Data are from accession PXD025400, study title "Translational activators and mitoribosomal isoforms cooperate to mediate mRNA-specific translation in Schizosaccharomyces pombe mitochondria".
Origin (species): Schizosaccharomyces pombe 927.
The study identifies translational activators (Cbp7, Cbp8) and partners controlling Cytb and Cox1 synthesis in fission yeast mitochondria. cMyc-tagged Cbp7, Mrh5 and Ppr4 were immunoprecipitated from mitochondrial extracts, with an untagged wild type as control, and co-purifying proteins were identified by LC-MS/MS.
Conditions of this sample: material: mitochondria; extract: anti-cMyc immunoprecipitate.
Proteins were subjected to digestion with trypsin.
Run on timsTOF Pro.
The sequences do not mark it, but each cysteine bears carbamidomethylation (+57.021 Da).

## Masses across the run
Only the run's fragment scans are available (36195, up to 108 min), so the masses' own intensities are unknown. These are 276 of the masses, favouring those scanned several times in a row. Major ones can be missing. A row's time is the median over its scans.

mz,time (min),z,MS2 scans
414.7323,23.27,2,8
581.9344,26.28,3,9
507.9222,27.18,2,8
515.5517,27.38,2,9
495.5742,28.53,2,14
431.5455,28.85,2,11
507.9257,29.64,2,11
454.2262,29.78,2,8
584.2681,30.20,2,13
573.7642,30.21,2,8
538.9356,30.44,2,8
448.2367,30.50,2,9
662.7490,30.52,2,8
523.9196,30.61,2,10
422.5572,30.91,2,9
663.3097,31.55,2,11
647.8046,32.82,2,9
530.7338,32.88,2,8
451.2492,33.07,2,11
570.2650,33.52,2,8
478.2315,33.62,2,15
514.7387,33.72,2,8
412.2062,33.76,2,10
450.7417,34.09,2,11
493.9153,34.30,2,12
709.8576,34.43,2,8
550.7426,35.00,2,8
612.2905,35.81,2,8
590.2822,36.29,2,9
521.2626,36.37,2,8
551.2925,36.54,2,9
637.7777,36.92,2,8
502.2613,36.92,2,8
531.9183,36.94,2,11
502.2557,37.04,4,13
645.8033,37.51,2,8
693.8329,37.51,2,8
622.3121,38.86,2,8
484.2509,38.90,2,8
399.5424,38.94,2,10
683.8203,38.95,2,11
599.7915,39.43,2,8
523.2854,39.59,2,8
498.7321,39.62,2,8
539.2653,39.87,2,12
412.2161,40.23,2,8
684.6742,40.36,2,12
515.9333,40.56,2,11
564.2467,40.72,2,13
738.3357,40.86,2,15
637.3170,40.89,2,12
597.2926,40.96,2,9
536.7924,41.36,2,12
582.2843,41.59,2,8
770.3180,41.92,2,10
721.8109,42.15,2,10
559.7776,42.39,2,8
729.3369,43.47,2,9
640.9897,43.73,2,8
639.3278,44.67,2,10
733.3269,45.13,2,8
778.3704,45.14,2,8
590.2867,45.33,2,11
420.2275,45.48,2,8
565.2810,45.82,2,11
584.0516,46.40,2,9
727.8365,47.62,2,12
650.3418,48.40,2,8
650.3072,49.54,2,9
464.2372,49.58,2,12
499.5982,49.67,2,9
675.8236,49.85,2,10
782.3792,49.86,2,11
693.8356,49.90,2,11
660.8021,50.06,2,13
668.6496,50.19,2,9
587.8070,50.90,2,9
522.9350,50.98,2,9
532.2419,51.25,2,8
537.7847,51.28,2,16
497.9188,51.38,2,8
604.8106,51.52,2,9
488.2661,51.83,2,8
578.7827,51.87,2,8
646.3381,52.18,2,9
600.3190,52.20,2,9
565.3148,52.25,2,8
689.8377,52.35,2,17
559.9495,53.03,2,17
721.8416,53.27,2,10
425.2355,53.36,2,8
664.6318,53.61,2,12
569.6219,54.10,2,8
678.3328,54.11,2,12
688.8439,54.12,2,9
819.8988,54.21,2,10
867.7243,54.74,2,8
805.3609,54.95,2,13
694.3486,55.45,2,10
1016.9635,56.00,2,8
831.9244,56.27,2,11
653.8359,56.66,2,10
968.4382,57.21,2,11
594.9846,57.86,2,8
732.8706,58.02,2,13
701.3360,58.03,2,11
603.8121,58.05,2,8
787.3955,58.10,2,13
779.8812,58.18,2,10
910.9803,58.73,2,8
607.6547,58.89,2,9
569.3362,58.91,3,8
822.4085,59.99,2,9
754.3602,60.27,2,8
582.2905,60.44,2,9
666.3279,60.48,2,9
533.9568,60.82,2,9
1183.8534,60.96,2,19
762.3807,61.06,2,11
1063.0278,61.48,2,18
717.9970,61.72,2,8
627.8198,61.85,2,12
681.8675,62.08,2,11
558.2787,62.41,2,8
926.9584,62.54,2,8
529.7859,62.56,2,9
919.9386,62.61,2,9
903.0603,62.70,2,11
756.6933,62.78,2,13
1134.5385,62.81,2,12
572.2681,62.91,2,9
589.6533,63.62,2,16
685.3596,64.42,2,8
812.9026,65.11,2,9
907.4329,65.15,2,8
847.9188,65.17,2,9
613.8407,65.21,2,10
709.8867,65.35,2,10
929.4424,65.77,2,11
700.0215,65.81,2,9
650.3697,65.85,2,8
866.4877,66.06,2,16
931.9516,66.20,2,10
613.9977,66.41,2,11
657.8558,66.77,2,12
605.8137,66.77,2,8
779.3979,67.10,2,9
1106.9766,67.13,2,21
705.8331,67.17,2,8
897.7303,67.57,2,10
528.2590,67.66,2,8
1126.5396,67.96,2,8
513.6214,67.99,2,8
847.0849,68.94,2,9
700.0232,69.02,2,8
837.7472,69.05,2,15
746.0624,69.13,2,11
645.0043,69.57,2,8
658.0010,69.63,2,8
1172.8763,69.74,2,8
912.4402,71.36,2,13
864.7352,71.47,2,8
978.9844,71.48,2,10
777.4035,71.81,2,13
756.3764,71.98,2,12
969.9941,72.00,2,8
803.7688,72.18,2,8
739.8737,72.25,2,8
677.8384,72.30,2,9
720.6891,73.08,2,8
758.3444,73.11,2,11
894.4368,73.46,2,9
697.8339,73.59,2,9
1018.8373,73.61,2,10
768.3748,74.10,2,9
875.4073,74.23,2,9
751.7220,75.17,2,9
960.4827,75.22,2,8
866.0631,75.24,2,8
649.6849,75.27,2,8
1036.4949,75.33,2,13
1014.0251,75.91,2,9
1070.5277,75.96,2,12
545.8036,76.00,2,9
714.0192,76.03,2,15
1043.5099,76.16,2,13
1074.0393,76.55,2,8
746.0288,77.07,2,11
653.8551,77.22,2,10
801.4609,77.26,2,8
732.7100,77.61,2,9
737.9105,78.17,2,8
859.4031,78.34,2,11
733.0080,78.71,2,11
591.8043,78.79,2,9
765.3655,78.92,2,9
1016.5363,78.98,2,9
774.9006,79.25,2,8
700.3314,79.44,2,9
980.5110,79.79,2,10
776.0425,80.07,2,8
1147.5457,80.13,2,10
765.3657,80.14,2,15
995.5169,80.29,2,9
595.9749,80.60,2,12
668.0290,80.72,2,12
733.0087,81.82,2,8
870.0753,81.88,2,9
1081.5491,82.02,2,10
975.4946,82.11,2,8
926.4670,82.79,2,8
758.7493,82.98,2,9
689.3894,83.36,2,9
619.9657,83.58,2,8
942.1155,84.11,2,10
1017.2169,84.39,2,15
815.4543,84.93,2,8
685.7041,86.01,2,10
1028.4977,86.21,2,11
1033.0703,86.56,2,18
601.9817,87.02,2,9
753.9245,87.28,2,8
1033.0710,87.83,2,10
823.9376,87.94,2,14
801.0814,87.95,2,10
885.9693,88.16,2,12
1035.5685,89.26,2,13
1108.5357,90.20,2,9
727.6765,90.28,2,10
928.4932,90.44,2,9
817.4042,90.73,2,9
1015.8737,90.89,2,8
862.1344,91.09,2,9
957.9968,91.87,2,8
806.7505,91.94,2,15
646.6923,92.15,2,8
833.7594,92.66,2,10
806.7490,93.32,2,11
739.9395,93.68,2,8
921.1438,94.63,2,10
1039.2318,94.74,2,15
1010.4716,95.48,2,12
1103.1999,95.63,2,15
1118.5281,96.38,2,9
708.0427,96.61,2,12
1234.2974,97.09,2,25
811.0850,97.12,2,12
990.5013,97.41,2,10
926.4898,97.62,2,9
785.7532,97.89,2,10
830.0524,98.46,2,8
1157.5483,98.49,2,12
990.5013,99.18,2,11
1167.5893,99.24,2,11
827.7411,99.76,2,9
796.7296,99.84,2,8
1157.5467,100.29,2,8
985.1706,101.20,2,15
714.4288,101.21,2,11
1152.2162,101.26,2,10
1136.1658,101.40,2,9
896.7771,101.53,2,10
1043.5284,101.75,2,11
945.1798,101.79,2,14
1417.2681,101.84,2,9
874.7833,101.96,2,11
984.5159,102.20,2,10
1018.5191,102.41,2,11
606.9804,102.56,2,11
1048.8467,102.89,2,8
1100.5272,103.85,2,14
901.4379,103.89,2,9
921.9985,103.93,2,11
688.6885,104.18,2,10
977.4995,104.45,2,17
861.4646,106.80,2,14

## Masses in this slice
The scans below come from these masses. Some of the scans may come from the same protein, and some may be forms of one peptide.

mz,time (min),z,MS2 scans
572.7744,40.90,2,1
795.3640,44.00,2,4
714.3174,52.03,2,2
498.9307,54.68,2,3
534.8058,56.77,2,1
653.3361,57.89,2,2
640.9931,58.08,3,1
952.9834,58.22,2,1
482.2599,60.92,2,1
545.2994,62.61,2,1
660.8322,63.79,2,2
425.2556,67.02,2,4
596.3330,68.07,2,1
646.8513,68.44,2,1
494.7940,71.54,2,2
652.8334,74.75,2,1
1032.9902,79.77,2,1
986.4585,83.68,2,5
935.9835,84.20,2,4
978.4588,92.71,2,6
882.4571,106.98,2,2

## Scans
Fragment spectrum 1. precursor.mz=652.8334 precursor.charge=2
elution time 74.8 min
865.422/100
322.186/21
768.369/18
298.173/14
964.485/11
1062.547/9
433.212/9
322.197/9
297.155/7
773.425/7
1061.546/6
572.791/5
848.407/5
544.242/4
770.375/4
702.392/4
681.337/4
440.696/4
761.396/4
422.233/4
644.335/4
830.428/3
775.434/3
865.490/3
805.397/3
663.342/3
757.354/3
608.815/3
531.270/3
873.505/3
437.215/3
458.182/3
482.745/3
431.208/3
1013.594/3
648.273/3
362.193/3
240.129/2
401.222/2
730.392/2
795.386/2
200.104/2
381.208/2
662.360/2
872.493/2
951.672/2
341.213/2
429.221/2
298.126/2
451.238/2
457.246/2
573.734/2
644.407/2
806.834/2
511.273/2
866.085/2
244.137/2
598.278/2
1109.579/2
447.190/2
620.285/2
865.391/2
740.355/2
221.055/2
Call: AATPVPSMIDFR (high)
Matched peaks:
865.422/100 (y7)
322.186/21 (y2)
768.369/18 (y6)
298.173/14 (int(TPV))
964.485/11 (y8)
1062.547/9 (?)
433.212/9 (y7++)
322.197/9 (?)
297.155/7 (?)
773.425/7 (?)
1061.546/6 (y9)
572.791/5 (y10-H2O++)
848.407/5 (y7-NH3)
544.242/4 (int(PSMID))
770.375/4 (?)
702.392/4 (?)
681.337/4 (y5)
440.696/4 (?)
761.396/4 (?)
422.233/4 (b5-H2O)
644.335/4 (prec-NH3++)
830.428/3 (?)
775.434/3 (?)
865.490/3 (?)
805.397/3 (?)
663.342/3 (?)
757.354/3 (?)
608.815/3 (y11-NH3++)
531.270/3 (y9++)
873.505/3 (?)
437.215/3 (y3)
458.182/3 (?)
482.745/3 (y8++)
431.208/3 (?)
1013.594/3 (?)
648.273/3 (?)
362.193/3 (?)
240.129/2 (?)
401.222/2 (?)
730.392/2 (?)
795.386/2 (?)
200.104/2 (?)
381.208/2 (?)
662.360/2 (?)
872.493/2 (?)
951.672/2 (?)
341.213/2 (?)
429.221/2 (?)
298.126/2 (?)
451.238/2 (?)
457.246/2 (?)
573.734/2 (?)
644.407/2 (?)
806.834/2 (?)
511.273/2 (?)
866.085/2 (?)
244.137/2 (?)
598.278/2 (?)
1109.579/2 (?)
447.190/2 (int(SMID))
620.285/2 (?)
865.391/2 (?)
740.355/2 (?)
221.055/2 (?)

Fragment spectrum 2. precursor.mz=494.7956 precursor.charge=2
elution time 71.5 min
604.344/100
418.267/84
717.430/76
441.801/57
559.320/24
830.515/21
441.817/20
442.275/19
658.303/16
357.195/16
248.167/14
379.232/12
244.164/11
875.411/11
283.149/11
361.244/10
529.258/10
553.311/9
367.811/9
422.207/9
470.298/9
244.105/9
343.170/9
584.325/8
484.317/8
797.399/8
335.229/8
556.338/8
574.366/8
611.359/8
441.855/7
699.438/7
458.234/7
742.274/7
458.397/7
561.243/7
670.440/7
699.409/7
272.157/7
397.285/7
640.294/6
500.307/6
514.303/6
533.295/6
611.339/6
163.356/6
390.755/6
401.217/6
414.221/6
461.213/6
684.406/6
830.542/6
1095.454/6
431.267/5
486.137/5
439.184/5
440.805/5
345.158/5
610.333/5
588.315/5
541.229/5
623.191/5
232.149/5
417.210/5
Call: TGLIWGITK (high)
Matched peaks:
604.344/100 (y5)
418.267/84 (y4)
717.430/76 (y6)
441.801/57 (?)
559.320/24 (?)
830.515/21 (y7)
441.817/20 (?)
442.275/19 (?)
658.303/16 (?)
357.195/16 (?)
248.167/14 (?)
379.232/12 (?)
244.164/11 (a3)
875.411/11 (?)
283.149/11 (?)
361.244/10 (y3)
529.258/10 (?)
553.311/9 (b5-H2O)
367.811/9 (?)
422.207/9 (?)
470.298/9 (?)
244.105/9 (?)
343.170/9 (?)
584.325/8 (?)
484.317/8 (?)
797.399/8 (?)
335.229/8 (?)
556.338/8 (?)
574.366/8 (?)
611.359/8 (?)
441.855/7 (?)
699.438/7 (?)
458.234/7 (?)
742.274/7 (?)
458.397/7 (?)
561.243/7 (?)
670.440/7 (?)
699.409/7 (?)
272.157/7 (b3)
397.285/7 (?)
640.294/6 (?)
500.307/6 (?)
514.303/6 (?)
533.295/6 (?)
611.339/6 (?)
163.356/6 (?)
390.755/6 (?)
401.217/6 (?)
414.221/6 (?)
461.213/6 (?)
684.406/6 (?)
830.542/6 (?)
1095.454/6 (?)
431.267/5 (?)
486.137/5 (?)
439.184/5 (?)
440.805/5 (?)
345.158/5 (?)
610.333/5 (b6-H2O)
588.315/5 (?)
541.229/5 (?)
623.191/5 (?)
232.149/5 (?)
417.210/5 (?)

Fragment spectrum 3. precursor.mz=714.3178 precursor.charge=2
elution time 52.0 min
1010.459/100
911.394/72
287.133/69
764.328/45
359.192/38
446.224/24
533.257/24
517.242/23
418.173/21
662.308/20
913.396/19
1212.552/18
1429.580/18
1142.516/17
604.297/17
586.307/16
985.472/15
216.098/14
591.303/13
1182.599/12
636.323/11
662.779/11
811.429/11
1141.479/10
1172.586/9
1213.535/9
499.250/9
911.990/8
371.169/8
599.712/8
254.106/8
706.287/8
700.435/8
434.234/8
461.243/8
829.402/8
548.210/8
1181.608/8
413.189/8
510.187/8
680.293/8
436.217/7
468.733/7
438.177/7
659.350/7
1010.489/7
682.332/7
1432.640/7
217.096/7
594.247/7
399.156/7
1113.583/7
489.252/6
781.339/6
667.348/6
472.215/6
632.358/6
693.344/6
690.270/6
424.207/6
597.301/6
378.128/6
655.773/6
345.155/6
Call: SQAMVFCASSPDK (high)
Matched peaks:
1010.459/100 (y9)
911.394/72 (y8)
287.133/69 (b3)
764.328/45 (y7)
359.192/38 (y3)
446.224/24 (y4)
533.257/24 (y5)
517.242/23 (b5)
418.173/21 (b4)
662.308/20 (?)
913.396/19 (?)
1212.552/18 (y11)
1429.580/18 (?)
1142.516/17 (?)
604.297/17 (y6)
586.307/16 (?)
985.472/15 (?)
216.098/14 (b2)
591.303/13 (?)
1182.599/12 (?)
636.323/11 (?)
662.779/11 (?)
811.429/11 (?)
1141.479/10 (?)
1172.586/9 (?)
1213.535/9 (?)
499.250/9 (?)
911.990/8 (?)
371.169/8 (?)
599.712/8 (?)
254.106/8 (?)
706.287/8 (?)
700.435/8 (?)
434.234/8 (?)
461.243/8 (?)
829.402/8 (?)
548.210/8 (?)
1181.608/8 (?)
413.189/8 (?)
510.187/8 (?)
680.293/8 (?)
436.217/7 (?)
468.733/7 (?)
438.177/7 (?)
659.350/7 (?)
1010.489/7 (?)
682.332/7 (?)
1432.640/7 (?)
217.096/7 (?)
594.247/7 (?)
399.156/7 (?)
1113.583/7 (?)
489.252/6 (a5)
781.339/6 (?)
667.348/6 (?)
472.215/6 (?)
632.358/6 (?)
693.344/6 (?)
690.270/6 (?)
424.207/6 (?)
597.301/6 (?)
378.128/6 (?)
655.773/6 (?)
345.155/6 (?)

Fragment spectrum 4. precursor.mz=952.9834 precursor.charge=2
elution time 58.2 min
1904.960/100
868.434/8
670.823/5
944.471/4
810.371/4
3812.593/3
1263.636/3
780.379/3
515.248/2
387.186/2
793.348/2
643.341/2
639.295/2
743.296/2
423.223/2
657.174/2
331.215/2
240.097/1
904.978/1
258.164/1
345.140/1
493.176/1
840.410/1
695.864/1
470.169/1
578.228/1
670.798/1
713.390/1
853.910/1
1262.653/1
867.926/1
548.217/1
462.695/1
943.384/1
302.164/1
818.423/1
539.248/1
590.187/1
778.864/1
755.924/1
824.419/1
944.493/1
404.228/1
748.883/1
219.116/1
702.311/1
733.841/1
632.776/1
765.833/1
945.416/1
Call: AVSEQKPELLGNTDFEK (fairly high)
Matched peaks:
1904.960/100 (prec)
868.434/8 (?)
670.823/5 (?)
944.471/4 (prec-NH3++)
810.371/4 (y7)
3812.593/3 (?)
1263.636/3 (?)
780.379/3 (?)
515.248/2 (b5)
387.186/2 (b4)
793.348/2 (y7-NH3)
643.341/2 (b6)
639.295/2 (y5)
743.296/2 (?)
423.223/2 (y3)
657.174/2 (?)
331.215/2 (?)
240.097/1 (?)
904.978/1 (?)
258.164/1 (?)
345.140/1 (?)
493.176/1 (?)
840.410/1 (?)
695.864/1 (y12++)
470.169/1 (?)
578.228/1 (?)
670.798/1 (?)
713.390/1 (?)
853.910/1 (?)
1262.653/1 (?)
867.926/1 (y15++)
548.217/1 (?)
462.695/1 (?)
943.384/1 (?)
302.164/1 (?)
818.423/1 (?)
539.248/1 (?)
590.187/1 (?)
778.864/1 (?)
755.924/1 (?)
824.419/1 (y14++)
944.493/1 (?)
404.228/1 (?)
748.883/1 (?)
219.116/1 (?)
702.311/1 (?)
733.841/1 (?)
632.776/1 (?)
765.833/1 (?)
945.416/1 (?)

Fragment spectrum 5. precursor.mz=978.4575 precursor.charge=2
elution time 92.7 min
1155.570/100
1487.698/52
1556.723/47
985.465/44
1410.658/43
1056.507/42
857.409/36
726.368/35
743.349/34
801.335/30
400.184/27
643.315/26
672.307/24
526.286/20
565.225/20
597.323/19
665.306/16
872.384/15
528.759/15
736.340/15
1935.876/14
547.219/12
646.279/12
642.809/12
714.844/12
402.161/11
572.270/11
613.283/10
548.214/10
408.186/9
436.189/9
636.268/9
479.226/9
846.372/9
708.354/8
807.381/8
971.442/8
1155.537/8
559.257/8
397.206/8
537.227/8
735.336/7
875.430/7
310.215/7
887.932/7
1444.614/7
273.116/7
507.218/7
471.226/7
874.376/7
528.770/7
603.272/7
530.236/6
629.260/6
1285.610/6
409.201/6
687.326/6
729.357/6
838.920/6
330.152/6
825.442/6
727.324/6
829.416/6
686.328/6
Call: LPVSEAEMQAVESGGAYAF (high)
Matched peaks:
1155.570/100 (b11)
1487.698/52 (?)
1556.723/47 (b16)
985.465/44 (b9)
1410.658/43 (b14-H2O)
1056.507/42 (b10)
857.409/36 (b8)
726.368/35 (b7)
743.349/34 (?)
801.335/30 (y8)
400.184/27 (y3)
643.315/26 (?)
672.307/24 (y7)
526.286/20 (b5)
565.225/20 (?)
597.323/19 (b6)
665.306/16 (?)
872.384/15 (?)
528.759/15 (?)
736.340/15 (?)
1935.876/14 (?)
547.219/12 (?)
646.279/12 (?)
642.809/12 (?)
714.844/12 (?)
402.161/11 (?)
572.270/11 (?)
613.283/10 (int(PVSEAE))
548.214/10 (?)
408.186/9 (?)
436.189/9 (?)
636.268/9 (?)
479.226/9 (?)
846.372/9 (?)
708.354/8 (b7-H2O)
807.381/8 (?)
971.442/8 (y10)
1155.537/8 (?)
559.257/8 (?)
397.206/8 (?)
537.227/8 (?)
735.336/7 (?)
875.430/7 (?)
310.215/7 (b3)
887.932/7 (?)
1444.614/7 (?)
273.116/7 (?)
507.218/7 (?)
471.226/7 (y4)
874.376/7 (?)
528.770/7 (?)
603.272/7 (?)
530.236/6 (?)
629.260/6 (?)
1285.610/6 (?)
409.201/6 (?)
687.326/6 (?)
729.357/6 (?)
838.920/6 (?)
330.152/6 (?)
825.442/6 (?)
727.324/6 (?)
829.416/6 (a8)
686.328/6 (?)

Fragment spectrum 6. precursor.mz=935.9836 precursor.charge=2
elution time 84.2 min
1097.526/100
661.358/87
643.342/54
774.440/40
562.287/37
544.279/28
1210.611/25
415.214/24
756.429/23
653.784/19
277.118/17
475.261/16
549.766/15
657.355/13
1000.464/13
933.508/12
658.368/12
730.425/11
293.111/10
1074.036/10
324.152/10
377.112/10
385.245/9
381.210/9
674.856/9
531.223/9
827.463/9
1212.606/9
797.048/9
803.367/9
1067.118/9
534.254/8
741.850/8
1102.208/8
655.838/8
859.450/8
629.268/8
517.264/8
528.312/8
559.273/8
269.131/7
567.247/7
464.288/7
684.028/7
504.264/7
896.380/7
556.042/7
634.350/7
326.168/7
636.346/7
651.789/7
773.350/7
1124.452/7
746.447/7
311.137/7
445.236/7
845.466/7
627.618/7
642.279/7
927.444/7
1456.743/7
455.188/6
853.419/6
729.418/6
Call: SVVEFVLPPENAEIGDR (fairly high)
Matched peaks:
1097.526/100 (y10)
661.358/87 (b6)
643.342/54 (b6-H2O)
774.440/40 (b7)
562.287/37 (b5)
544.279/28 (b5-H2O)
1210.611/25 (y11)
415.214/24 (b4)
756.429/23 (b7-H2O)
653.784/19 (?)
277.118/17 (int(EF))
475.261/16 (?)
549.766/15 (?)
657.355/13 (?)
1000.464/13 (y9)
933.508/12 (?)
658.368/12 (?)
730.425/11 (?)
293.111/10 (?)
1074.036/10 (?)
324.152/10 (?)
377.112/10 (?)
385.245/9 (?)
381.210/9 (?)
674.856/9 (?)
531.223/9 (?)
827.463/9 (?)
1212.606/9 (?)
797.048/9 (?)
803.367/9 (?)
1067.118/9 (?)
534.254/8 (?)
741.850/8 (?)
1102.208/8 (?)
655.838/8 (?)
859.450/8 (?)
629.268/8 (?)
517.264/8 (?)
528.312/8 (?)
559.273/8 (?)
269.131/7 (?)
567.247/7 (?)
464.288/7 (?)
684.028/7 (?)
504.264/7 (?)
896.380/7 (?)
556.042/7 (?)
634.350/7 (?)
326.168/7 (?)
636.346/7 (?)
651.789/7 (?)
773.350/7 (?)
1124.452/7 (?)
746.447/7 (a7)
311.137/7 (?)
445.236/7 (?)
845.466/7 (?)
627.618/7 (?)
642.279/7 (?)
927.444/7 (?)
1456.743/7 (y13)
455.188/6 (?)
853.419/6 (?)
729.418/6 (?)

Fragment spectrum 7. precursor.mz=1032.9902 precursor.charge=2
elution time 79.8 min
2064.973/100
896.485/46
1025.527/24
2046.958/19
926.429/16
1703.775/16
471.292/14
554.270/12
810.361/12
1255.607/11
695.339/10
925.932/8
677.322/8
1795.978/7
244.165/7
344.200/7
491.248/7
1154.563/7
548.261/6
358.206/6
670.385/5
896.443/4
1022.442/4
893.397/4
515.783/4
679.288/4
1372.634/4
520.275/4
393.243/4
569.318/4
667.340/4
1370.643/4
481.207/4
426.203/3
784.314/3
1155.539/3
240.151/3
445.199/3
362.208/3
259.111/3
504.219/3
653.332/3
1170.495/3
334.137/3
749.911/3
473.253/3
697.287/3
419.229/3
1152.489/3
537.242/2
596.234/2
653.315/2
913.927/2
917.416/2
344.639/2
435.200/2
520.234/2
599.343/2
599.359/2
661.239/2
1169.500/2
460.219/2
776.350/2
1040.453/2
Call: LTFEGFDTEEPEAQLNPK (high)
Matched peaks:
2064.973/100 (prec)
896.485/46 (y8)
1025.527/24 (y9)
2046.958/19 (?)
926.429/16 (y16++ isotope)
1703.775/16 (y15)
471.292/14 (y4)
554.270/12 (?)
810.361/12 (b7)
1255.607/11 (y11)
695.339/10 (b6)
925.932/8 (y16++)
677.322/8 (b6-H2O)
1795.978/7 (?)
244.165/7 (y2)
344.200/7 (b3-H2O)
491.248/7 (b4)
1154.563/7 (y10)
548.261/6 (b5)
358.206/6 (y3)
670.385/5 (y6)
896.443/4 (?)
1022.442/4 (b9-H2O)
893.397/4 (b8-H2O)
515.783/4 (?)
679.288/4 (?)
1372.634/4 (?)
520.275/4 (a5)
393.243/4 (?)
569.318/4 (?)
667.340/4 (a6)
1370.643/4 (y12)
481.207/4 (int(FEGF))
426.203/3 (?)
784.314/3 (?)
1155.539/3 (?)
240.151/3 (?)
445.199/3 (?)
362.208/3 (b3)
259.111/3 (?)
504.219/3 (?)
653.332/3 (?)
1170.495/3 (b10 isotope)
334.137/3 (int(FEG))
749.911/3 (?)
473.253/3 (?)
697.287/3 (?)
419.229/3 (?)
1152.489/3 (?)
537.242/2 (?)
596.234/2 (?)
653.315/2 (?)
913.927/2 (?)
917.416/2 (y16-NH3++)
344.639/2 (?)
435.200/2 (?)
520.234/2 (?)
599.343/2 (?)
599.359/2 (y5)
661.239/2 (?)
1169.500/2 (b10)
460.219/2 (?)
776.350/2 (?)
1040.453/2 (b9)

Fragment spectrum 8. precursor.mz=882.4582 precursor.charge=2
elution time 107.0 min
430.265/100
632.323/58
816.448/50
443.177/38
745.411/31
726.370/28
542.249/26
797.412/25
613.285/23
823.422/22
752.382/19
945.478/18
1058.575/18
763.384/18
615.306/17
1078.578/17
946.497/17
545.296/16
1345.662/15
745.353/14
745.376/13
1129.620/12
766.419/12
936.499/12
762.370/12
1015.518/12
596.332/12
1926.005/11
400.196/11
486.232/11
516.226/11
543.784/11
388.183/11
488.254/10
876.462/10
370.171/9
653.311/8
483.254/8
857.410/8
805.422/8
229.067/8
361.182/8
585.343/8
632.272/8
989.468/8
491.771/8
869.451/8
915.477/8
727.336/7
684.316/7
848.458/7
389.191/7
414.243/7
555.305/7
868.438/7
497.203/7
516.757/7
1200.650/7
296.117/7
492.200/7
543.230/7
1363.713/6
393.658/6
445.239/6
Call: none found

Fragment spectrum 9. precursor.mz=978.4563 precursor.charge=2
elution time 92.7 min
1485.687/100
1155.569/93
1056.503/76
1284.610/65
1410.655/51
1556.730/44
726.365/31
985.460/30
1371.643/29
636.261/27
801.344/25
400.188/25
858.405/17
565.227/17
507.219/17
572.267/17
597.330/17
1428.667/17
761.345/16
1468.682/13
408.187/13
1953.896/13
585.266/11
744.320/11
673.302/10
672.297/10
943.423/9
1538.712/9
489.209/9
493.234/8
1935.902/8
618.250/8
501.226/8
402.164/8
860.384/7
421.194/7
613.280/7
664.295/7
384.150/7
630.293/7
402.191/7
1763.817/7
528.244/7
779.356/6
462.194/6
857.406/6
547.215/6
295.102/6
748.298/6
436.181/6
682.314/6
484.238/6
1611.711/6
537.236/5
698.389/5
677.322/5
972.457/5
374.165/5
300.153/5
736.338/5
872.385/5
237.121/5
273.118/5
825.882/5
Same precursor as scan 5 and at about the same time. The peaks in common include that scan's b8, b9, b10, b11, b16, y3, y7 and y8.
Call: LPVSEAEMQAVESGGAYAF (high)
Matched peaks:
1485.687/100 (b15)
1155.569/93 (b11)
1056.503/76 (b10)
1284.610/65 (b12)
1410.655/51 (b14-H2O)
1556.730/44 (b16)
726.365/31 (b7)
985.460/30 (b9)
1371.643/29 (b13)
636.261/27 (?)
801.344/25 (y8)
400.188/25 (y3)
858.405/17 (?)
565.227/17 (?)
507.219/17 (?)
572.267/17 (?)
597.330/17 (?)
1428.667/17 (b14)
761.345/16 (?)
1468.682/13 (?)
408.187/13 (?)
1953.896/13 (?)
585.266/11 (y6)
744.320/11 (?)
673.302/10 (?)
672.297/10 (y7)
943.423/9 (?)
1538.712/9 (b16-H2O)
489.209/9 (?)
493.234/8 (?)
1935.902/8 (?)
618.250/8 (?)
501.226/8 (?)
402.164/8 (?)
860.384/7 (?)
421.194/7 (?)
613.280/7 (int(PVSEAE))
664.295/7 (?)
384.150/7 (?)
630.293/7 (?)
402.191/7 (?)
1763.817/7 (?)
528.244/7 (y5)
779.356/6 (?)
462.194/6 (?)
857.406/6 (b8)
547.215/6 (?)
295.102/6 (?)
748.298/6 (?)
436.181/6 (?)
682.314/6 (?)
484.238/6 (int(PVSEA))
1611.711/6 (?)
537.236/5 (?)
698.389/5 (?)
677.322/5 (?)
972.457/5 (?)
374.165/5 (?)
300.153/5 (int(AVE))
736.338/5 (?)
872.385/5 (?)
237.121/5 (y2)
273.118/5 (int(SGGA))
825.882/5 (?)

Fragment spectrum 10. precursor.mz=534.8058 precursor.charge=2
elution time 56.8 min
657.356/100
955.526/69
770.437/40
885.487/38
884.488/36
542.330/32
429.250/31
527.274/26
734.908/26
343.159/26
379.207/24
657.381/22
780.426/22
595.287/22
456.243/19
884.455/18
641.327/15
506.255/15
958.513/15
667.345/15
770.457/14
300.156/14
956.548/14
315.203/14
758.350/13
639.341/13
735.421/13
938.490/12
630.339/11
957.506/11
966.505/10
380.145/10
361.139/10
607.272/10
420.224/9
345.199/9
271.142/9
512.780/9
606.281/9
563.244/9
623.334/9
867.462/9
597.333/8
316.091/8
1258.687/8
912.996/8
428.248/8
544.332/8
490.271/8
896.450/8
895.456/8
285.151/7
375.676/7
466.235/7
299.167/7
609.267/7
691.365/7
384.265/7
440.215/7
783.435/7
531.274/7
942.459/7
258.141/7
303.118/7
Call: LANIDLNAPK (high)
Matched peaks:
657.356/100 (y6)
955.526/69 (y9)
770.437/40 (y7)
885.487/38 (y8 isotope)
884.488/36 (y8)
542.330/32 (y5)
429.250/31 (y4)
527.274/26 (b5)
734.908/26 (?)
343.159/26 (int(NID))
379.207/24 (?)
657.381/22 (?)
780.426/22 (?)
595.287/22 (?)
456.243/19 (int(NIDL))
884.455/18 (?)
641.327/15 (?)
506.255/15 (?)
958.513/15 (?)
667.345/15 (?)
770.457/14 (?)
300.156/14 (?)
956.548/14 (?)
315.203/14 (y3)
758.350/13 (?)
639.341/13 (y6-H2O)
735.421/13 (?)
938.490/12 (y9-NH3)
630.339/11 (?)
957.506/11 (?)
966.505/10 (?)
380.145/10 (?)
361.139/10 (?)
607.272/10 (?)
420.224/9 (?)
345.199/9 (?)
271.142/9 (?)
512.780/9 (?)
606.281/9 (?)
563.244/9 (?)
623.334/9 (b6-NH3)
867.462/9 (y8-NH3)
597.333/8 (?)
316.091/8 (?)
1258.687/8 (?)
912.996/8 (?)
428.248/8 (?)
544.332/8 (?)
490.271/8 (?)
896.450/8 (?)
895.456/8 (?)
285.151/7 (?)
375.676/7 (?)
466.235/7 (?)
299.167/7 (b3)
609.267/7 (?)
691.365/7 (?)
384.265/7 (?)
440.215/7 (?)
783.435/7 (?)
531.274/7 (?)
942.459/7 (?)
258.141/7 (?)
303.118/7 (?)

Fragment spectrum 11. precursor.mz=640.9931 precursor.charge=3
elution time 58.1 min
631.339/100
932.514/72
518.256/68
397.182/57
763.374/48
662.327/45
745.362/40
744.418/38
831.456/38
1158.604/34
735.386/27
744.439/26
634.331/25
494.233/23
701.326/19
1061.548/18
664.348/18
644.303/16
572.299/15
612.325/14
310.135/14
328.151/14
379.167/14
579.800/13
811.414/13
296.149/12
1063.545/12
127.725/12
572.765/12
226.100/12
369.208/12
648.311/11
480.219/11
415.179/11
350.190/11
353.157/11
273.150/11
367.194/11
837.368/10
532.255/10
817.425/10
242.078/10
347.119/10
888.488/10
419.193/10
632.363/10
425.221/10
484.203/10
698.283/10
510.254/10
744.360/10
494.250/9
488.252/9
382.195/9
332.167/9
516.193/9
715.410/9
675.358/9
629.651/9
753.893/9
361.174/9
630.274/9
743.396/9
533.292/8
Call: HSTAPPATPETSILVEDR (high)
Matched peaks:
631.339/100 (y5)
932.514/72 (y8)
518.256/68 (y4)
397.182/57 (b4)
763.374/48 (b8)
662.327/45 (b7)
745.362/40 (b8-H2O)
744.418/38 (y6)
831.456/38 (y7)
1158.604/34 (y10)
735.386/27 (?)
744.439/26 (?)
634.331/25 (a7)
494.233/23 (b5)
701.326/19 (?)
1061.548/18 (y9)
664.348/18 (?)
644.303/16 (b7-H2O)
572.299/15 (?)
612.325/14 (?)
310.135/14 (?)
328.151/14 (int(TPE))
379.167/14 (b4-H2O)
579.800/13 (y10++)
811.414/13 (?)
296.149/12 (b6++)
1063.545/12 (?)
127.725/12 (?)
572.765/12 (?)
226.100/12 (?)
369.208/12 (?)
648.311/11 (?)
480.219/11 (?)
415.179/11 (int(PETS))
350.190/11 (?)
353.157/11 (?)
273.150/11 (?)
367.194/11 (?)
837.368/10 (?)
532.255/10 (?)
817.425/10 (?)
242.078/10 (?)
347.119/10 (?)
888.488/10 (?)
419.193/10 (y3)
632.363/10 (?)
425.221/10 (?)
484.203/10 (?)
698.283/10 (?)
510.254/10 (?)
744.360/10 (?)
494.250/9 (?)
488.252/9 (?)
382.195/9 (b8++)
332.167/9 (?)
516.193/9 (?)
715.410/9 (?)
675.358/9 (?)
629.651/9 (?)
753.893/9 (y14-H2O++)
361.174/9 (?)
630.274/9 (?)
743.396/9 (?)
533.292/8 (?)

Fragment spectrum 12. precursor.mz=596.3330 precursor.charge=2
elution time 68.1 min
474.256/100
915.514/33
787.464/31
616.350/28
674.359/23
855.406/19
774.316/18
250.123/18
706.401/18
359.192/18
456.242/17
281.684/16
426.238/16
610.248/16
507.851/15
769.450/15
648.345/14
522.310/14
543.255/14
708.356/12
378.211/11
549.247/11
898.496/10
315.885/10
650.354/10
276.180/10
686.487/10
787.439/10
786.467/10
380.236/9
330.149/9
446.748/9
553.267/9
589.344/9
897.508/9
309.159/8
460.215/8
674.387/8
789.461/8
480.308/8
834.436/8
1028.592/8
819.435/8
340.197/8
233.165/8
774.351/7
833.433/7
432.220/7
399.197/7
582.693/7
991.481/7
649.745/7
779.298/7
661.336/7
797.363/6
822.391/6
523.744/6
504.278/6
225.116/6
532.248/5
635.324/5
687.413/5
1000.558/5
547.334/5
Call: YLQISIPETK (high)
Matched peaks:
474.256/100 (y4)
915.514/33 (y8)
787.464/31 (y7)
616.350/28 (?)
674.359/23 (y6)
855.406/19 (?)
774.316/18 (?)
250.123/18 (?)
706.401/18 (?)
359.192/18 (y3-H2O)
456.242/17 (y4-H2O)
281.684/16 (?)
426.238/16 (?)
610.248/16 (?)
507.851/15 (?)
769.450/15 (y7-H2O)
648.345/14 (?)
522.310/14 (?)
543.255/14 (?)
708.356/12 (?)
378.211/11 (?)
549.247/11 (?)
898.496/10 (y8-NH3)
315.885/10 (?)
650.354/10 (?)
276.180/10 (?)
686.487/10 (?)
787.439/10 (?)
786.467/10 (?)
380.236/9 (?)
330.149/9 (?)
446.748/9 (?)
553.267/9 (?)
589.344/9 (?)
897.508/9 (y8-H2O)
309.159/8 (?)
460.215/8 (?)
674.387/8 (?)
789.461/8 (?)
480.308/8 (?)
834.436/8 (?)
1028.592/8 (y9)
819.435/8 (?)
340.197/8 (?)
233.165/8 (?)
774.351/7 (?)
833.433/7 (?)
432.220/7 (?)
399.197/7 (?)
582.693/7 (?)
991.481/7 (?)
649.745/7 (?)
779.298/7 (?)
661.336/7 (?)
797.363/6 (?)
822.391/6 (?)
523.744/6 (?)
504.278/6 (?)
225.116/6 (?)
532.248/5 (?)
635.324/5 (?)
687.413/5 (?)
1000.558/5 (?)
547.334/5 (?)

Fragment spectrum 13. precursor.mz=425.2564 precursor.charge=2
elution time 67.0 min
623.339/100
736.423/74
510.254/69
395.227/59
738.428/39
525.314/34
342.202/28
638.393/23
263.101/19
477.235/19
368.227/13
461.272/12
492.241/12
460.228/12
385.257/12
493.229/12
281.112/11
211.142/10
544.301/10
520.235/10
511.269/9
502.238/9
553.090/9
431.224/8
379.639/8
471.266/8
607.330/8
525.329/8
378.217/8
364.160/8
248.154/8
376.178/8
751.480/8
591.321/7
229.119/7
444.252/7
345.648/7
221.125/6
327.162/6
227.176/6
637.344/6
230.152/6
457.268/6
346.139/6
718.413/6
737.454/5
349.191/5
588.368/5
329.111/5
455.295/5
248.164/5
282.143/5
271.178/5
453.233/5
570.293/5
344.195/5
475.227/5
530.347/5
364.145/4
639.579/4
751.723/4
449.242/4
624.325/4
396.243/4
Call: ILIDFTK (high)
Matched peaks:
623.339/100 (y5)
736.423/74 (y6)
510.254/69 (y4)
395.227/59 (y3)
738.428/39 (?)
525.314/34 (?)
342.202/28 (int(LID))
638.393/23 (?)
263.101/19 (int(DF))
477.235/19 (int(IDFT))
368.227/13 (?)
461.272/12 (?)
492.241/12 (y4-H2O)
460.228/12 (?)
385.257/12 (?)
493.229/12 (y4-NH3)
281.112/11 (?)
211.142/10 (?)
544.301/10 (?)
520.235/10 (?)
511.269/9 (?)
502.238/9 (?)
553.090/9 (?)
431.224/8 (?)
379.639/8 (?)
471.266/8 (?)
607.330/8 (?)
525.329/8 (?)
378.217/8 (?)
364.160/8 (?)
248.154/8 (?)
376.178/8 (?)
751.480/8 (?)
591.321/7 (?)
229.119/7 (int(ID))
444.252/7 (?)
345.648/7 (?)
221.125/6 (?)
327.162/6 (?)
227.176/6 (b2)
637.344/6 (?)
230.152/6 (y2-H2O)
457.268/6 (?)
346.139/6 (?)
718.413/6 (y6-H2O)
737.454/5 (?)
349.191/5 (?)
588.368/5 (?)
329.111/5 (?)
455.295/5 (b4)
248.164/5 (y2)
282.143/5 (?)
271.178/5 (?)
453.233/5 (?)
570.293/5 (?)
344.195/5 (?)
475.227/5 (?)
530.347/5 (?)
364.145/4 (?)
639.579/4 (?)
751.723/4 (?)
449.242/4 (?)
624.325/4 (?)
396.243/4 (?)

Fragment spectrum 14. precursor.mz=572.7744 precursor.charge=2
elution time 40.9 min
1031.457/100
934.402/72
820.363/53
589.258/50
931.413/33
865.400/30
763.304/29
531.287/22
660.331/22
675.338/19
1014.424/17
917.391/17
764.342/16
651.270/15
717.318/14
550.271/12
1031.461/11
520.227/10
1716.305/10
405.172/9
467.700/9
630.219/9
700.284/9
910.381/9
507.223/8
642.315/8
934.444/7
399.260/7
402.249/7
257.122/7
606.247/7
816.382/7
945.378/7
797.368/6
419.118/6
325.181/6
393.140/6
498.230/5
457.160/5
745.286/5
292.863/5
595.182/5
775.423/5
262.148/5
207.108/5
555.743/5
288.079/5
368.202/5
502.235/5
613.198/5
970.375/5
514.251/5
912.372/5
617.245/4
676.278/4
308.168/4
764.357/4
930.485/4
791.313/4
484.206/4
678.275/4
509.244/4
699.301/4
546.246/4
Call: LPNCEELNR (high)
Matched peaks:
1031.457/100 (y8)
934.402/72 (y7)
820.363/53 (y6)
589.258/50 (?)
931.413/33 (?)
865.400/30 (?)
763.304/29 (?)
531.287/22 (y4)
660.331/22 (y5)
675.338/19 (?)
1014.424/17 (y8-NH3)
917.391/17 (y7-NH3)
764.342/16 (?)
651.270/15 (?)
717.318/14 (?)
550.271/12 (?)
1031.461/11 (?)
520.227/10 (?)
1716.305/10 (?)
405.172/9 (?)
467.700/9 (y7++)
630.219/9 (int(PNCEE))
700.284/9 (?)
910.381/9 (?)
507.223/8 (y8-H2O++)
642.315/8 (y5-H2O)
934.444/7 (?)
399.260/7 (?)
402.249/7 (y3)
257.122/7 (?)
606.247/7 (?)
816.382/7 (?)
945.378/7 (?)
797.368/6 (?)
419.118/6 (?)
325.181/6 (b3)
393.140/6 (?)
498.230/5 (?)
457.160/5 (?)
745.286/5 (?)
292.863/5 (?)
595.182/5 (?)
775.423/5 (?)
262.148/5 (?)
207.108/5 (?)
555.743/5 (?)
288.079/5 (?)
368.202/5 (?)
502.235/5 (?)
613.198/5 (?)
970.375/5 (?)
514.251/5 (?)
912.372/5 (?)
617.245/4 (?)
676.278/4 (?)
308.168/4 (?)
764.357/4 (?)
930.485/4 (?)
791.313/4 (?)
484.206/4 (?)
678.275/4 (?)
509.244/4 (?)
699.301/4 (?)
546.246/4 (?)
Probable second peptide in the scan: VIDVQPDDSR/2 at m/z 572.28, with y2 (262.148); y5 (589.258); y6 (717.318); y7 (816.382); y8 (931.413)

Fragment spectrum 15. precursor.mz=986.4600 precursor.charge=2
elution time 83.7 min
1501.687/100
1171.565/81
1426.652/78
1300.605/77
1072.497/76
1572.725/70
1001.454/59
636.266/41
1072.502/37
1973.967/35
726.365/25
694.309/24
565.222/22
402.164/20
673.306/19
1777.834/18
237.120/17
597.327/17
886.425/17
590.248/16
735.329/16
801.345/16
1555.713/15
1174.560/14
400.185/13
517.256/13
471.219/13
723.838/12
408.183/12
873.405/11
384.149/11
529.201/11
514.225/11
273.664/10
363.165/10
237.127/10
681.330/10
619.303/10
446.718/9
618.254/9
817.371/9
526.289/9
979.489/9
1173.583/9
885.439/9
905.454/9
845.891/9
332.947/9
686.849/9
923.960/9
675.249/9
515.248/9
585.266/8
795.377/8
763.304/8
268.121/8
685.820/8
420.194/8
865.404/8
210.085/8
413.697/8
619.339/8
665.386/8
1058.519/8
Against scan 5, this peptide measures about 16.01 Da heavier. Shared peaks include that scan's b5, b6, b7, y3, y4 and y8. Moved by the same mass: scan 5's b8 to 873.405, b9 to 1001.454, b10 to 1072.497, b11 to 1171.565, b16 to 1572.725.
Call: LPVSEAEM[+15.9949]QAVESGGAYAF (high)
Matched peaks:
1501.687/100 (b15)
1171.565/81 (b11)
1426.652/78 (b14-H2O)
1300.605/77 (b12)
1072.497/76 (b10)
1572.725/70 (b16)
1001.454/59 (b9)
636.266/41 (?)
1072.502/37 (?)
1973.967/35 (?)
726.365/25 (b7)
694.309/24 (?)
565.222/22 (?)
402.164/20 (?)
673.306/19 (?)
1777.834/18 (?)
237.120/17 (y2)
597.327/17 (b6)
886.425/17 (?)
590.248/16 (?)
735.329/16 (?)
801.345/16 (y8)
1555.713/15 (b16-NH3)
1174.560/14 (?)
400.185/13 (y3)
517.256/13 (?)
471.219/13 (y4)
723.838/12 (?)
408.183/12 (?)
873.405/11 (b8)
384.149/11 (?)
529.201/11 (?)
514.225/11 (?)
273.664/10 (?)
363.165/10 (int(GAYA))
237.127/10 (?)
681.330/10 (?)
619.303/10 (?)
446.718/9 (?)
618.254/9 (?)
817.371/9 (?)
526.289/9 (b5)
979.489/9 (?)
1173.583/9 (?)
885.439/9 (?)
905.454/9 (?)
845.891/9 (?)
332.947/9 (?)
686.849/9 (?)
923.960/9 (?)
675.249/9 (?)
515.248/9 (?)
585.266/8 (y6)
795.377/8 (?)
763.304/8 (?)
268.121/8 (?)
685.820/8 (?)
420.194/8 (?)
865.404/8 (?)
210.085/8 (?)
413.697/8 (?)
619.339/8 (?)
665.386/8 (?)
1058.519/8 (?)

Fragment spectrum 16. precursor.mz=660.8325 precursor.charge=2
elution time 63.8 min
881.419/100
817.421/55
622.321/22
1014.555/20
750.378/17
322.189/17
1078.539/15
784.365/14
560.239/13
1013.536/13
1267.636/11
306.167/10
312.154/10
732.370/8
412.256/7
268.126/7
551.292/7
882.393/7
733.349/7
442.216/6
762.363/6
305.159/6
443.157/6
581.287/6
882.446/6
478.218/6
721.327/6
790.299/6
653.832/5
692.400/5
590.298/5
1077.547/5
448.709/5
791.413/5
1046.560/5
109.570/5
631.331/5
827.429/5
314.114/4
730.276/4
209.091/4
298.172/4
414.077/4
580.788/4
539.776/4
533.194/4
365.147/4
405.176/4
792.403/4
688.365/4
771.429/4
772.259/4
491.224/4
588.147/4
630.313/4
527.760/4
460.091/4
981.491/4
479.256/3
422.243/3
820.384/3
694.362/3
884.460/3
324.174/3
Relative to scan 1, this peptide measures about 16.00 Da heavier. Shared peaks include that scan's y2. Shifted by that mass: that scan's y6 to 784.365, y7 to 881.419, y9 to 1077.547.
Call: AATPVPSM[+15.9949]IDFR (fairly high)
Matched peaks:
881.419/100 (y7)
817.421/55 (y7-CH4SO)
622.321/22 (?)
1014.555/20 (?)
750.378/17 (?)
322.189/17 (y2)
1078.539/15 (?)
784.365/14 (y6)
560.239/13 (int(PSM[+15.9949]ID))
1013.536/13 (?)
1267.636/11 (?)
306.167/10 (?)
312.154/10 (?)
732.370/8 (?)
412.256/7 (?)
268.126/7 (?)
551.292/7 (?)
882.393/7 (?)
733.349/7 (?)
442.216/6 (?)
762.363/6 (?)
305.159/6 (y2-NH3)
443.157/6 (?)
581.287/6 (y10-NH3++)
882.446/6 (?)
478.218/6 (?)
721.327/6 (?)
790.299/6 (?)
653.832/5 (?)
692.400/5 (?)
590.298/5 (?)
1077.547/5 (y9)
448.709/5 (?)
791.413/5 (?)
1046.560/5 (?)
109.570/5 (?)
631.331/5 (?)
827.429/5 (?)
314.114/4 (?)
730.276/4 (?)
209.091/4 (?)
298.172/4 (?)
414.077/4 (?)
580.788/4 (y10-H2O++)
539.776/4 (?)
533.194/4 (?)
365.147/4 (?)
405.176/4 (?)
792.403/4 (?)
688.365/4 (?)
771.429/4 (?)
772.259/4 (?)
491.224/4 (?)
588.147/4 (?)
630.313/4 (?)
527.760/4 (?)
460.091/4 (?)
981.491/4 (?)
479.256/3 (?)
422.243/3 (b5-H2O)
820.384/3 (?)
694.362/3 (?)
884.460/3 (b9)
324.174/3 (?)

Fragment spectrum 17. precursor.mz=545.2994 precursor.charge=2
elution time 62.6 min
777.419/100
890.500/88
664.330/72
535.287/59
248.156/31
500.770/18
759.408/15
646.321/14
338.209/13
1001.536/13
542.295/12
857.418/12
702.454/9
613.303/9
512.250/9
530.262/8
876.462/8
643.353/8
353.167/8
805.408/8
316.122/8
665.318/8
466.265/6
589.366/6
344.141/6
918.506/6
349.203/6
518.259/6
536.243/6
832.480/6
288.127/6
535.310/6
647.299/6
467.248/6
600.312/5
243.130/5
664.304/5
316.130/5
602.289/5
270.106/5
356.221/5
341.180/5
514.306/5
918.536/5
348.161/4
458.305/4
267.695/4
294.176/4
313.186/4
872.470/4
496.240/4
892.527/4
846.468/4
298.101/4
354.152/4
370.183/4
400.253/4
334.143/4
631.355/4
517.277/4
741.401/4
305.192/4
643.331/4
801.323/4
Call: AQILEWTTK (high)
Matched peaks:
777.419/100 (y6)
890.500/88 (y7)
664.330/72 (y5)
535.287/59 (y4)
248.156/31 (y2)
500.770/18 (y8-H2O++)
759.408/15 (y6-H2O)
646.321/14 (y5-H2O)
338.209/13 (int(ILE-H2O))
1001.536/13 (y8-NH3)
542.295/12 (int(ILEW))
857.418/12 (?)
702.454/9 (?)
613.303/9 (?)
512.250/9 (?)
530.262/8 (int(LEWT))
876.462/8 (?)
643.353/8 (?)
353.167/8 (?)
805.408/8 (?)
316.122/8 (?)
665.318/8 (?)
466.265/6 (?)
589.366/6 (?)
344.141/6 (?)
918.506/6 (?)
349.203/6 (y3)
518.259/6 (y4-NH3)
536.243/6 (?)
832.480/6 (?)
288.127/6 (?)
535.310/6 (?)
647.299/6 (y5-NH3)
467.248/6 (?)
600.312/5 (?)
243.130/5 (?)
664.304/5 (?)
316.130/5 (int(EW))
602.289/5 (?)
270.106/5 (?)
356.221/5 (int(ILE))
341.180/5 (?)
514.306/5 (?)
918.536/5 (?)
348.161/4 (?)
458.305/4 (?)
267.695/4 (?)
294.176/4 (?)
313.186/4 (b3)
872.470/4 (?)
496.240/4 (?)
892.527/4 (?)
846.468/4 (?)
298.101/4 (?)
354.152/4 (?)
370.183/4 (?)
400.253/4 (?)
334.143/4 (?)
631.355/4 (?)
517.277/4 (y4-H2O)
741.401/4 (b6)
305.192/4 (?)
643.331/4 (?)
801.323/4 (?)

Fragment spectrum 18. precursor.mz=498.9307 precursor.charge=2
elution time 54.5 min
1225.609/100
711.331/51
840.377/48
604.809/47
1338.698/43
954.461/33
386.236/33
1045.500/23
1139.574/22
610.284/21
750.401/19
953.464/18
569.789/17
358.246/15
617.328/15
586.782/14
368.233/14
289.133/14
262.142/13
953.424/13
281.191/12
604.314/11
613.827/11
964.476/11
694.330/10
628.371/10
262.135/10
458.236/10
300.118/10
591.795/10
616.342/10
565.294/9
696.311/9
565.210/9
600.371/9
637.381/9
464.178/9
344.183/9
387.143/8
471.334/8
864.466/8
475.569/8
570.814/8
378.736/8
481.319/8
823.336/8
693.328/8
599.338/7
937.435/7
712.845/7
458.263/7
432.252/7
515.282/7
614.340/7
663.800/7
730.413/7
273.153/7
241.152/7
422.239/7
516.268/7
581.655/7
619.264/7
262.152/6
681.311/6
Call: no peptide assigned

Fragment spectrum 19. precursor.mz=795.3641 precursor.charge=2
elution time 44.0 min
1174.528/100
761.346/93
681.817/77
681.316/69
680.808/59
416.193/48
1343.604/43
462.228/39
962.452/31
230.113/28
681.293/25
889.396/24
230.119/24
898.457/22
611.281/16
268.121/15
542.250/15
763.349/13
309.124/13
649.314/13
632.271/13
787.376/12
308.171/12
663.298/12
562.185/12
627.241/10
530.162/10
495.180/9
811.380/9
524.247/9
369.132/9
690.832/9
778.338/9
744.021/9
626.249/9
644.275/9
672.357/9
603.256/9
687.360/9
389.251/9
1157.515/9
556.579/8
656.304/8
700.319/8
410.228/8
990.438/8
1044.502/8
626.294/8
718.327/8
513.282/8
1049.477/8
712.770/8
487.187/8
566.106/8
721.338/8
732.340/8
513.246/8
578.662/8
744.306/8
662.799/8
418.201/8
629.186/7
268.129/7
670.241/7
Call: TQWPSTQPSDGETR (high)
Matched peaks:
1174.528/100 (y11)
761.346/93 (y7)
681.817/77 (y12++ 2nd isotope)
681.316/69 (y12++ isotope)
680.808/59 (y12++)
416.193/48 (b3)
1343.604/43 (y12-NH3)
462.228/39 (y4)
962.452/31 (?)
230.113/28 (b2)
681.293/25 (?)
889.396/24 (y8)
230.119/24 (?)
898.457/22 (?)
611.281/16 (?)
268.121/15 (?)
542.250/15 (?)
763.349/13 (?)
309.124/13 (?)
649.314/13 (?)
632.271/13 (?)
787.376/12 (?)
308.171/12 (?)
663.298/12 (?)
562.185/12 (?)
627.241/10 (?)
530.162/10 (?)
495.180/9 (?)
811.380/9 (b7-H2O)
524.247/9 (?)
369.132/9 (?)
690.832/9 (?)
778.338/9 (?)
744.021/9 (?)
626.249/9 (?)
644.275/9 (?)
672.357/9 (?)
603.256/9 (?)
687.360/9 (?)
389.251/9 (?)
1157.515/9 (y11-NH3)
556.579/8 (?)
656.304/8 (?)
700.319/8 (?)
410.228/8 (?)
990.438/8 (y9)
1044.502/8 (?)
626.294/8 (?)
718.327/8 (?)
513.282/8 (?)
1049.477/8 (?)
712.770/8 (?)
487.187/8 (?)
566.106/8 (?)
721.338/8 (?)
732.340/8 (?)
513.246/8 (b4)
578.662/8 (?)
744.306/8 (y7-NH3)
662.799/8 (?)
418.201/8 (?)
629.186/7 (?)
268.129/7 (?)
670.241/7 (?)

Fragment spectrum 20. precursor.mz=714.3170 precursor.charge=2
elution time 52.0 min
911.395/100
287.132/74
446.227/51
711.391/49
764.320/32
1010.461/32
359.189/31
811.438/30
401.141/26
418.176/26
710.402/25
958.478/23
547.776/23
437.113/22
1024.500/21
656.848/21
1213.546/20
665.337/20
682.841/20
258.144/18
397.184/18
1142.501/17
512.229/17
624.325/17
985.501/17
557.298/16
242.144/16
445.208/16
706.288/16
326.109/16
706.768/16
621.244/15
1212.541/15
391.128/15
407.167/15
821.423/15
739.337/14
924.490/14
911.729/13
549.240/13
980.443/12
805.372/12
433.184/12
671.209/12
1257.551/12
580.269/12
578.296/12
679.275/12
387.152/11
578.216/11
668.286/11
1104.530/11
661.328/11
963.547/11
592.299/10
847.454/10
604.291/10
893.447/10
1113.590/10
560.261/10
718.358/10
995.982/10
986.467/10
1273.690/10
The same precursor as scan 3 and at about the same time. Recurring here: scan 3's b4, y3, y4, y6, y7, y8, y9 and y11.
Call: SQAMVFCASSPDK (high)
Matched peaks:
911.395/100 (y8)
287.132/74 (b3)
446.227/51 (y4)
711.391/49 (?)
764.320/32 (y7)
1010.461/32 (y9)
359.189/31 (y3)
811.438/30 (?)
401.141/26 (b4-NH3)
418.176/26 (b4)
710.402/25 (?)
958.478/23 (?)
547.776/23 (?)
437.113/22 (?)
1024.500/21 (?)
656.848/21 (?)
1213.546/20 (y11 isotope)
665.337/20 (?)
682.841/20 (?)
258.144/18 (?)
397.184/18 (?)
1142.501/17 (?)
512.229/17 (?)
624.325/17 (?)
985.501/17 (?)
557.298/16 (?)
242.144/16 (?)
445.208/16 (?)
706.288/16 (?)
326.109/16 (?)
706.768/16 (?)
621.244/15 (?)
1212.541/15 (y11)
391.128/15 (?)
407.167/15 (?)
821.423/15 (?)
739.337/14 (?)
924.490/14 (?)
911.729/13 (?)
549.240/13 (?)
980.443/12 (?)
805.372/12 (?)
433.184/12 (?)
671.209/12 (?)
1257.551/12 (?)
580.269/12 (?)
578.296/12 (?)
679.275/12 (?)
387.152/11 (int(SSPD))
578.216/11 (?)
668.286/11 (?)
1104.530/11 (?)
661.328/11 (?)
963.547/11 (?)
592.299/10 (?)
847.454/10 (?)
604.291/10 (y6)
893.447/10 (?)
1113.590/10 (?)
560.261/10 (?)
718.358/10 (?)
995.982/10 (?)
986.467/10 (?)
1273.690/10 (?)

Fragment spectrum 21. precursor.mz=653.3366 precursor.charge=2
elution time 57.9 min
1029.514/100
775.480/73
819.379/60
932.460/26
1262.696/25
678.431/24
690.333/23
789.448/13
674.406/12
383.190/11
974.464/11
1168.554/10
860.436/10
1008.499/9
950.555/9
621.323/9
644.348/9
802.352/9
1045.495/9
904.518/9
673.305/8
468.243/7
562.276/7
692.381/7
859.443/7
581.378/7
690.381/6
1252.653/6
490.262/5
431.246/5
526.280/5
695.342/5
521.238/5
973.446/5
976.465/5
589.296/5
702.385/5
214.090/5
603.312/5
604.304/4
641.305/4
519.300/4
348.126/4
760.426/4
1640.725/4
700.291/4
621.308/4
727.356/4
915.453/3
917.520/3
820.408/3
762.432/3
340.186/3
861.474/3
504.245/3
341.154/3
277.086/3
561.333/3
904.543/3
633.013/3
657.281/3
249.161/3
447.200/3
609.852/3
Call: YIPLEQMQQR (high)
Matched peaks:
1029.514/100 (y8)
775.480/73 (?)
819.379/60 (y6)
932.460/26 (y7)
1262.696/25 (?)
678.431/24 (?)
690.333/23 (y5)
789.448/13 (?)
674.406/12 (?)
383.190/11 (?)
974.464/11 (?)
1168.554/10 (?)
860.436/10 (?)
1008.499/9 (?)
950.555/9 (?)
621.323/9 (?)
644.348/9 (?)
802.352/9 (y6-NH3)
1045.495/9 (?)
904.518/9 (?)
673.305/8 (y5-NH3)
468.243/7 (int(PLEQ))
562.276/7 (y4)
692.381/7 (?)
859.443/7 (?)
581.378/7 (?)
690.381/6 (?)
1252.653/6 (?)
490.262/5 (?)
431.246/5 (?)
526.280/5 (?)
695.342/5 (?)
521.238/5 (?)
973.446/5 (?)
976.465/5 (?)
589.296/5 (?)
702.385/5 (?)
214.090/5 (?)
603.312/5 (?)
604.304/4 (?)
641.305/4 (?)
519.300/4 (?)
348.126/4 (?)
760.426/4 (?)
1640.725/4 (?)
700.291/4 (?)
621.308/4 (?)
727.356/4 (?)
915.453/3 (?)
917.520/3 (?)
820.408/3 (?)
762.432/3 (?)
340.186/3 (int(PLE))
861.474/3 (?)
504.245/3 (?)
341.154/3 (?)
277.086/3 (?)
561.333/3 (?)
904.543/3 (?)
633.013/3 (?)
657.281/3 (?)
249.161/3 (a2)
447.200/3 (?)
609.852/3 (?)
Probable second peptide in the scan: LAAM[+15.9949]EPPPPVLR/2 at m/z 653.86, with y5 (581.378); y6 (678.431); y7 (775.480); y8 (904.518)

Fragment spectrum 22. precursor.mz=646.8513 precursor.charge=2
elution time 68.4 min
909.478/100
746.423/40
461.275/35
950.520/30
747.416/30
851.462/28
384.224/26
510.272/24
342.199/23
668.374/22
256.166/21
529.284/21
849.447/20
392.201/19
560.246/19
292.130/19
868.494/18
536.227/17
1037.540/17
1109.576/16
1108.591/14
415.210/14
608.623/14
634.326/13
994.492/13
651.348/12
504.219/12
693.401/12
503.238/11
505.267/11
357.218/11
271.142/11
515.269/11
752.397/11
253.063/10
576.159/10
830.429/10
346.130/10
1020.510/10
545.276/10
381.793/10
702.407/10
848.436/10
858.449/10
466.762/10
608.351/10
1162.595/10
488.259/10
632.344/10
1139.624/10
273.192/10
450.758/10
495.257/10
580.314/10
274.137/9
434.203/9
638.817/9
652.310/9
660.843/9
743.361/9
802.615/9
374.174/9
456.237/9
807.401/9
Call: IAAQYVWSLNK (high)
Matched peaks:
909.478/100 (y7)
746.423/40 (y6)
461.275/35 (y4)
950.520/30 (?)
747.416/30 (?)
851.462/28 (?)
384.224/26 (b4)
510.272/24 (y8-H2O++)
342.199/23 (?)
668.374/22 (?)
256.166/21 (b3)
529.284/21 (b5-H2O)
849.447/20 (?)
392.201/19 (?)
560.246/19 (?)
292.130/19 (?)
868.494/18 (?)
536.227/17 (?)
1037.540/17 (y8)
1109.576/16 (?)
1108.591/14 (y9)
415.210/14 (?)
608.623/14 (?)
634.326/13 (?)
994.492/13 (?)
651.348/12 (?)
504.219/12 (?)
693.401/12 (?)
503.238/11 (?)
505.267/11 (?)
357.218/11 (y3-NH3)
271.142/11 (int(AAQ))
515.269/11 (?)
752.397/11 (?)
253.063/10 (?)
576.159/10 (?)
830.429/10 (?)
346.130/10 (?)
1020.510/10 (y8-NH3)
545.276/10 (?)
381.793/10 (?)
702.407/10 (?)
848.436/10 (?)
858.449/10 (?)
466.762/10 (?)
608.351/10 (?)
1162.595/10 (y10-NH3)
488.259/10 (?)
632.344/10 (?)
1139.624/10 (?)
273.192/10 (?)
450.758/10 (?)
495.257/10 (?)
580.314/10 (?)
274.137/9 (?)
434.203/9 (int(AAQY))
638.817/9 (?)
652.310/9 (?)
660.843/9 (?)
743.361/9 (?)
802.615/9 (?)
374.174/9 (?)
456.237/9 (?)
807.401/9 (?)

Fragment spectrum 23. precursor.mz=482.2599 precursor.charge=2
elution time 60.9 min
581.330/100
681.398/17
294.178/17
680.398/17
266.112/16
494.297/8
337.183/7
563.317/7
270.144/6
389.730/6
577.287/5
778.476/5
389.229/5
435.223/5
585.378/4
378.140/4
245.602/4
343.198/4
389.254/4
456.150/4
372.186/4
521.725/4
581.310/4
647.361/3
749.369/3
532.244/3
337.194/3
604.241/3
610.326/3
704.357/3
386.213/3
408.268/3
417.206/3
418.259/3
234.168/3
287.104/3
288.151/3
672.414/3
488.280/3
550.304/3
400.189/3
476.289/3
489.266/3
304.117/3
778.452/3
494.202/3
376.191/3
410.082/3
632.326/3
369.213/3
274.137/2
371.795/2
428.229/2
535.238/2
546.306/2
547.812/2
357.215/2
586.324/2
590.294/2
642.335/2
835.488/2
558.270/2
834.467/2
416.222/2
Call: EGPVSSLFK (high)
Matched peaks:
581.330/100 (y5)
681.398/17 (?)
294.178/17 (y2)
680.398/17 (y6)
266.112/16 (b3-H2O)
494.297/8 (y4)
337.183/7 (?)
563.317/7 (y5-H2O)
270.144/6 (?)
389.730/6 (?)
577.287/5 (?)
778.476/5 (?)
389.229/5 (y7++)
435.223/5 (int(SSLF))
585.378/4 (?)
378.140/4 (?)
245.602/4 (?)
343.198/4 (?)
389.254/4 (y3-H2O)
456.150/4 (?)
372.186/4 (?)
521.725/4 (?)
581.310/4 (?)
647.361/3 (?)
749.369/3 (?)
532.244/3 (?)
337.194/3 (?)
604.241/3 (?)
610.326/3 (?)
704.357/3 (?)
386.213/3 (?)
408.268/3 (?)
417.206/3 (?)
418.259/3 (?)
234.168/3 (?)
287.104/3 (?)
288.151/3 (?)
672.414/3 (?)
488.280/3 (?)
550.304/3 (?)
400.189/3 (?)
476.289/3 (y4-H2O)
489.266/3 (?)
304.117/3 (?)
778.452/3 (?)
494.202/3 (?)
376.191/3 (?)
410.082/3 (?)
632.326/3 (?)
369.213/3 (?)
274.137/2 (int(VSS))
371.795/2 (?)
428.229/2 (?)
535.238/2 (?)
546.306/2 (?)
547.812/2 (?)
357.215/2 (?)
586.324/2 (?)
590.294/2 (?)
642.335/2 (?)
835.488/2 (?)
558.270/2 (?)
834.467/2 (y8)
416.222/2 (?)

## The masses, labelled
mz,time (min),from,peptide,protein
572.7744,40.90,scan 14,LPNCEELNR,pi041
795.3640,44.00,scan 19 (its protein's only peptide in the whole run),TQWPSTQPSDGETR,psu1 (rests on one peptide)
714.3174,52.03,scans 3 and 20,SQAMVFCASSPDK,SPAC30C2.04
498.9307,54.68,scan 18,unassigned,-
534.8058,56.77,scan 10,LANIDLNAPK,SPAC30C2.04
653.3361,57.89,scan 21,YIPLEQMQQR,SPAC30C2.04
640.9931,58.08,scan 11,HSTAPPATPETSILVEDR,kgd4
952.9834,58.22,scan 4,AVSEQKPELLGNTDFEK,SPAC30C2.04
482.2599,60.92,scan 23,EGPVSSLFK,SPAC30C2.04
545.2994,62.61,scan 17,AQILEWTTK,SPAC30C2.04
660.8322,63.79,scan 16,AATPVPSM[+15.9949]IDFR,SPAC30C2.04
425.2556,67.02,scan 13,ILIDFTK,kgd4
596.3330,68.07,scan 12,YLQISIPETK,SPAC30C2.04
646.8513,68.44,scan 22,IAAQYVWSLNK,SPBC19C2.15c
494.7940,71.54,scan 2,TGLIWGITK,SPBC19C2.15c
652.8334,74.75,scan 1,AATPVPSMIDFR,SPAC30C2.04
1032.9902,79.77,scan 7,LTFEGFDTEEPEAQLNPK,SPAC30C2.04
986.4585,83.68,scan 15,LPVSEAEM[+15.9949]QAVESGGAYAF,kgd4
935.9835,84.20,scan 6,SVVEFVLPPENAEIGDR,SPAC30C2.04
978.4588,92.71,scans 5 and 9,LPVSEAEMQAVESGGAYAF,kgd4
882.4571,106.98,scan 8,unassigned,-

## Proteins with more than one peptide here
- Scans 1, 3, 4, 6, 7, 10, 12, 16, 17, 20, 21 and 23: 10 peptides of tRNA-aminoacylation cofactor arc1 (SPAC30C2.04, Q9P6K7). These scans cover residues 70-114, 197-206, 274-285, 324-333 and 351-398 of its 450 residues.
- Scans 2 and 22: 2 peptides of Probable very-long-chain (3R)-3-hydroxyacyl-CoA dehydratase (SPBC19C2.15c, O14346). These scans cover residues 28-36 and 161-171 of its 208 residues.
- Scans 5, 9, 11, 13 and 15: 3 peptides of Alpha-ketoglutarate dehydrogenase subunit 4, mitochondrial (kgd4, G2TRP3). These scans cover residues 5-11, 44-61 and 71-89 of its 89 residues.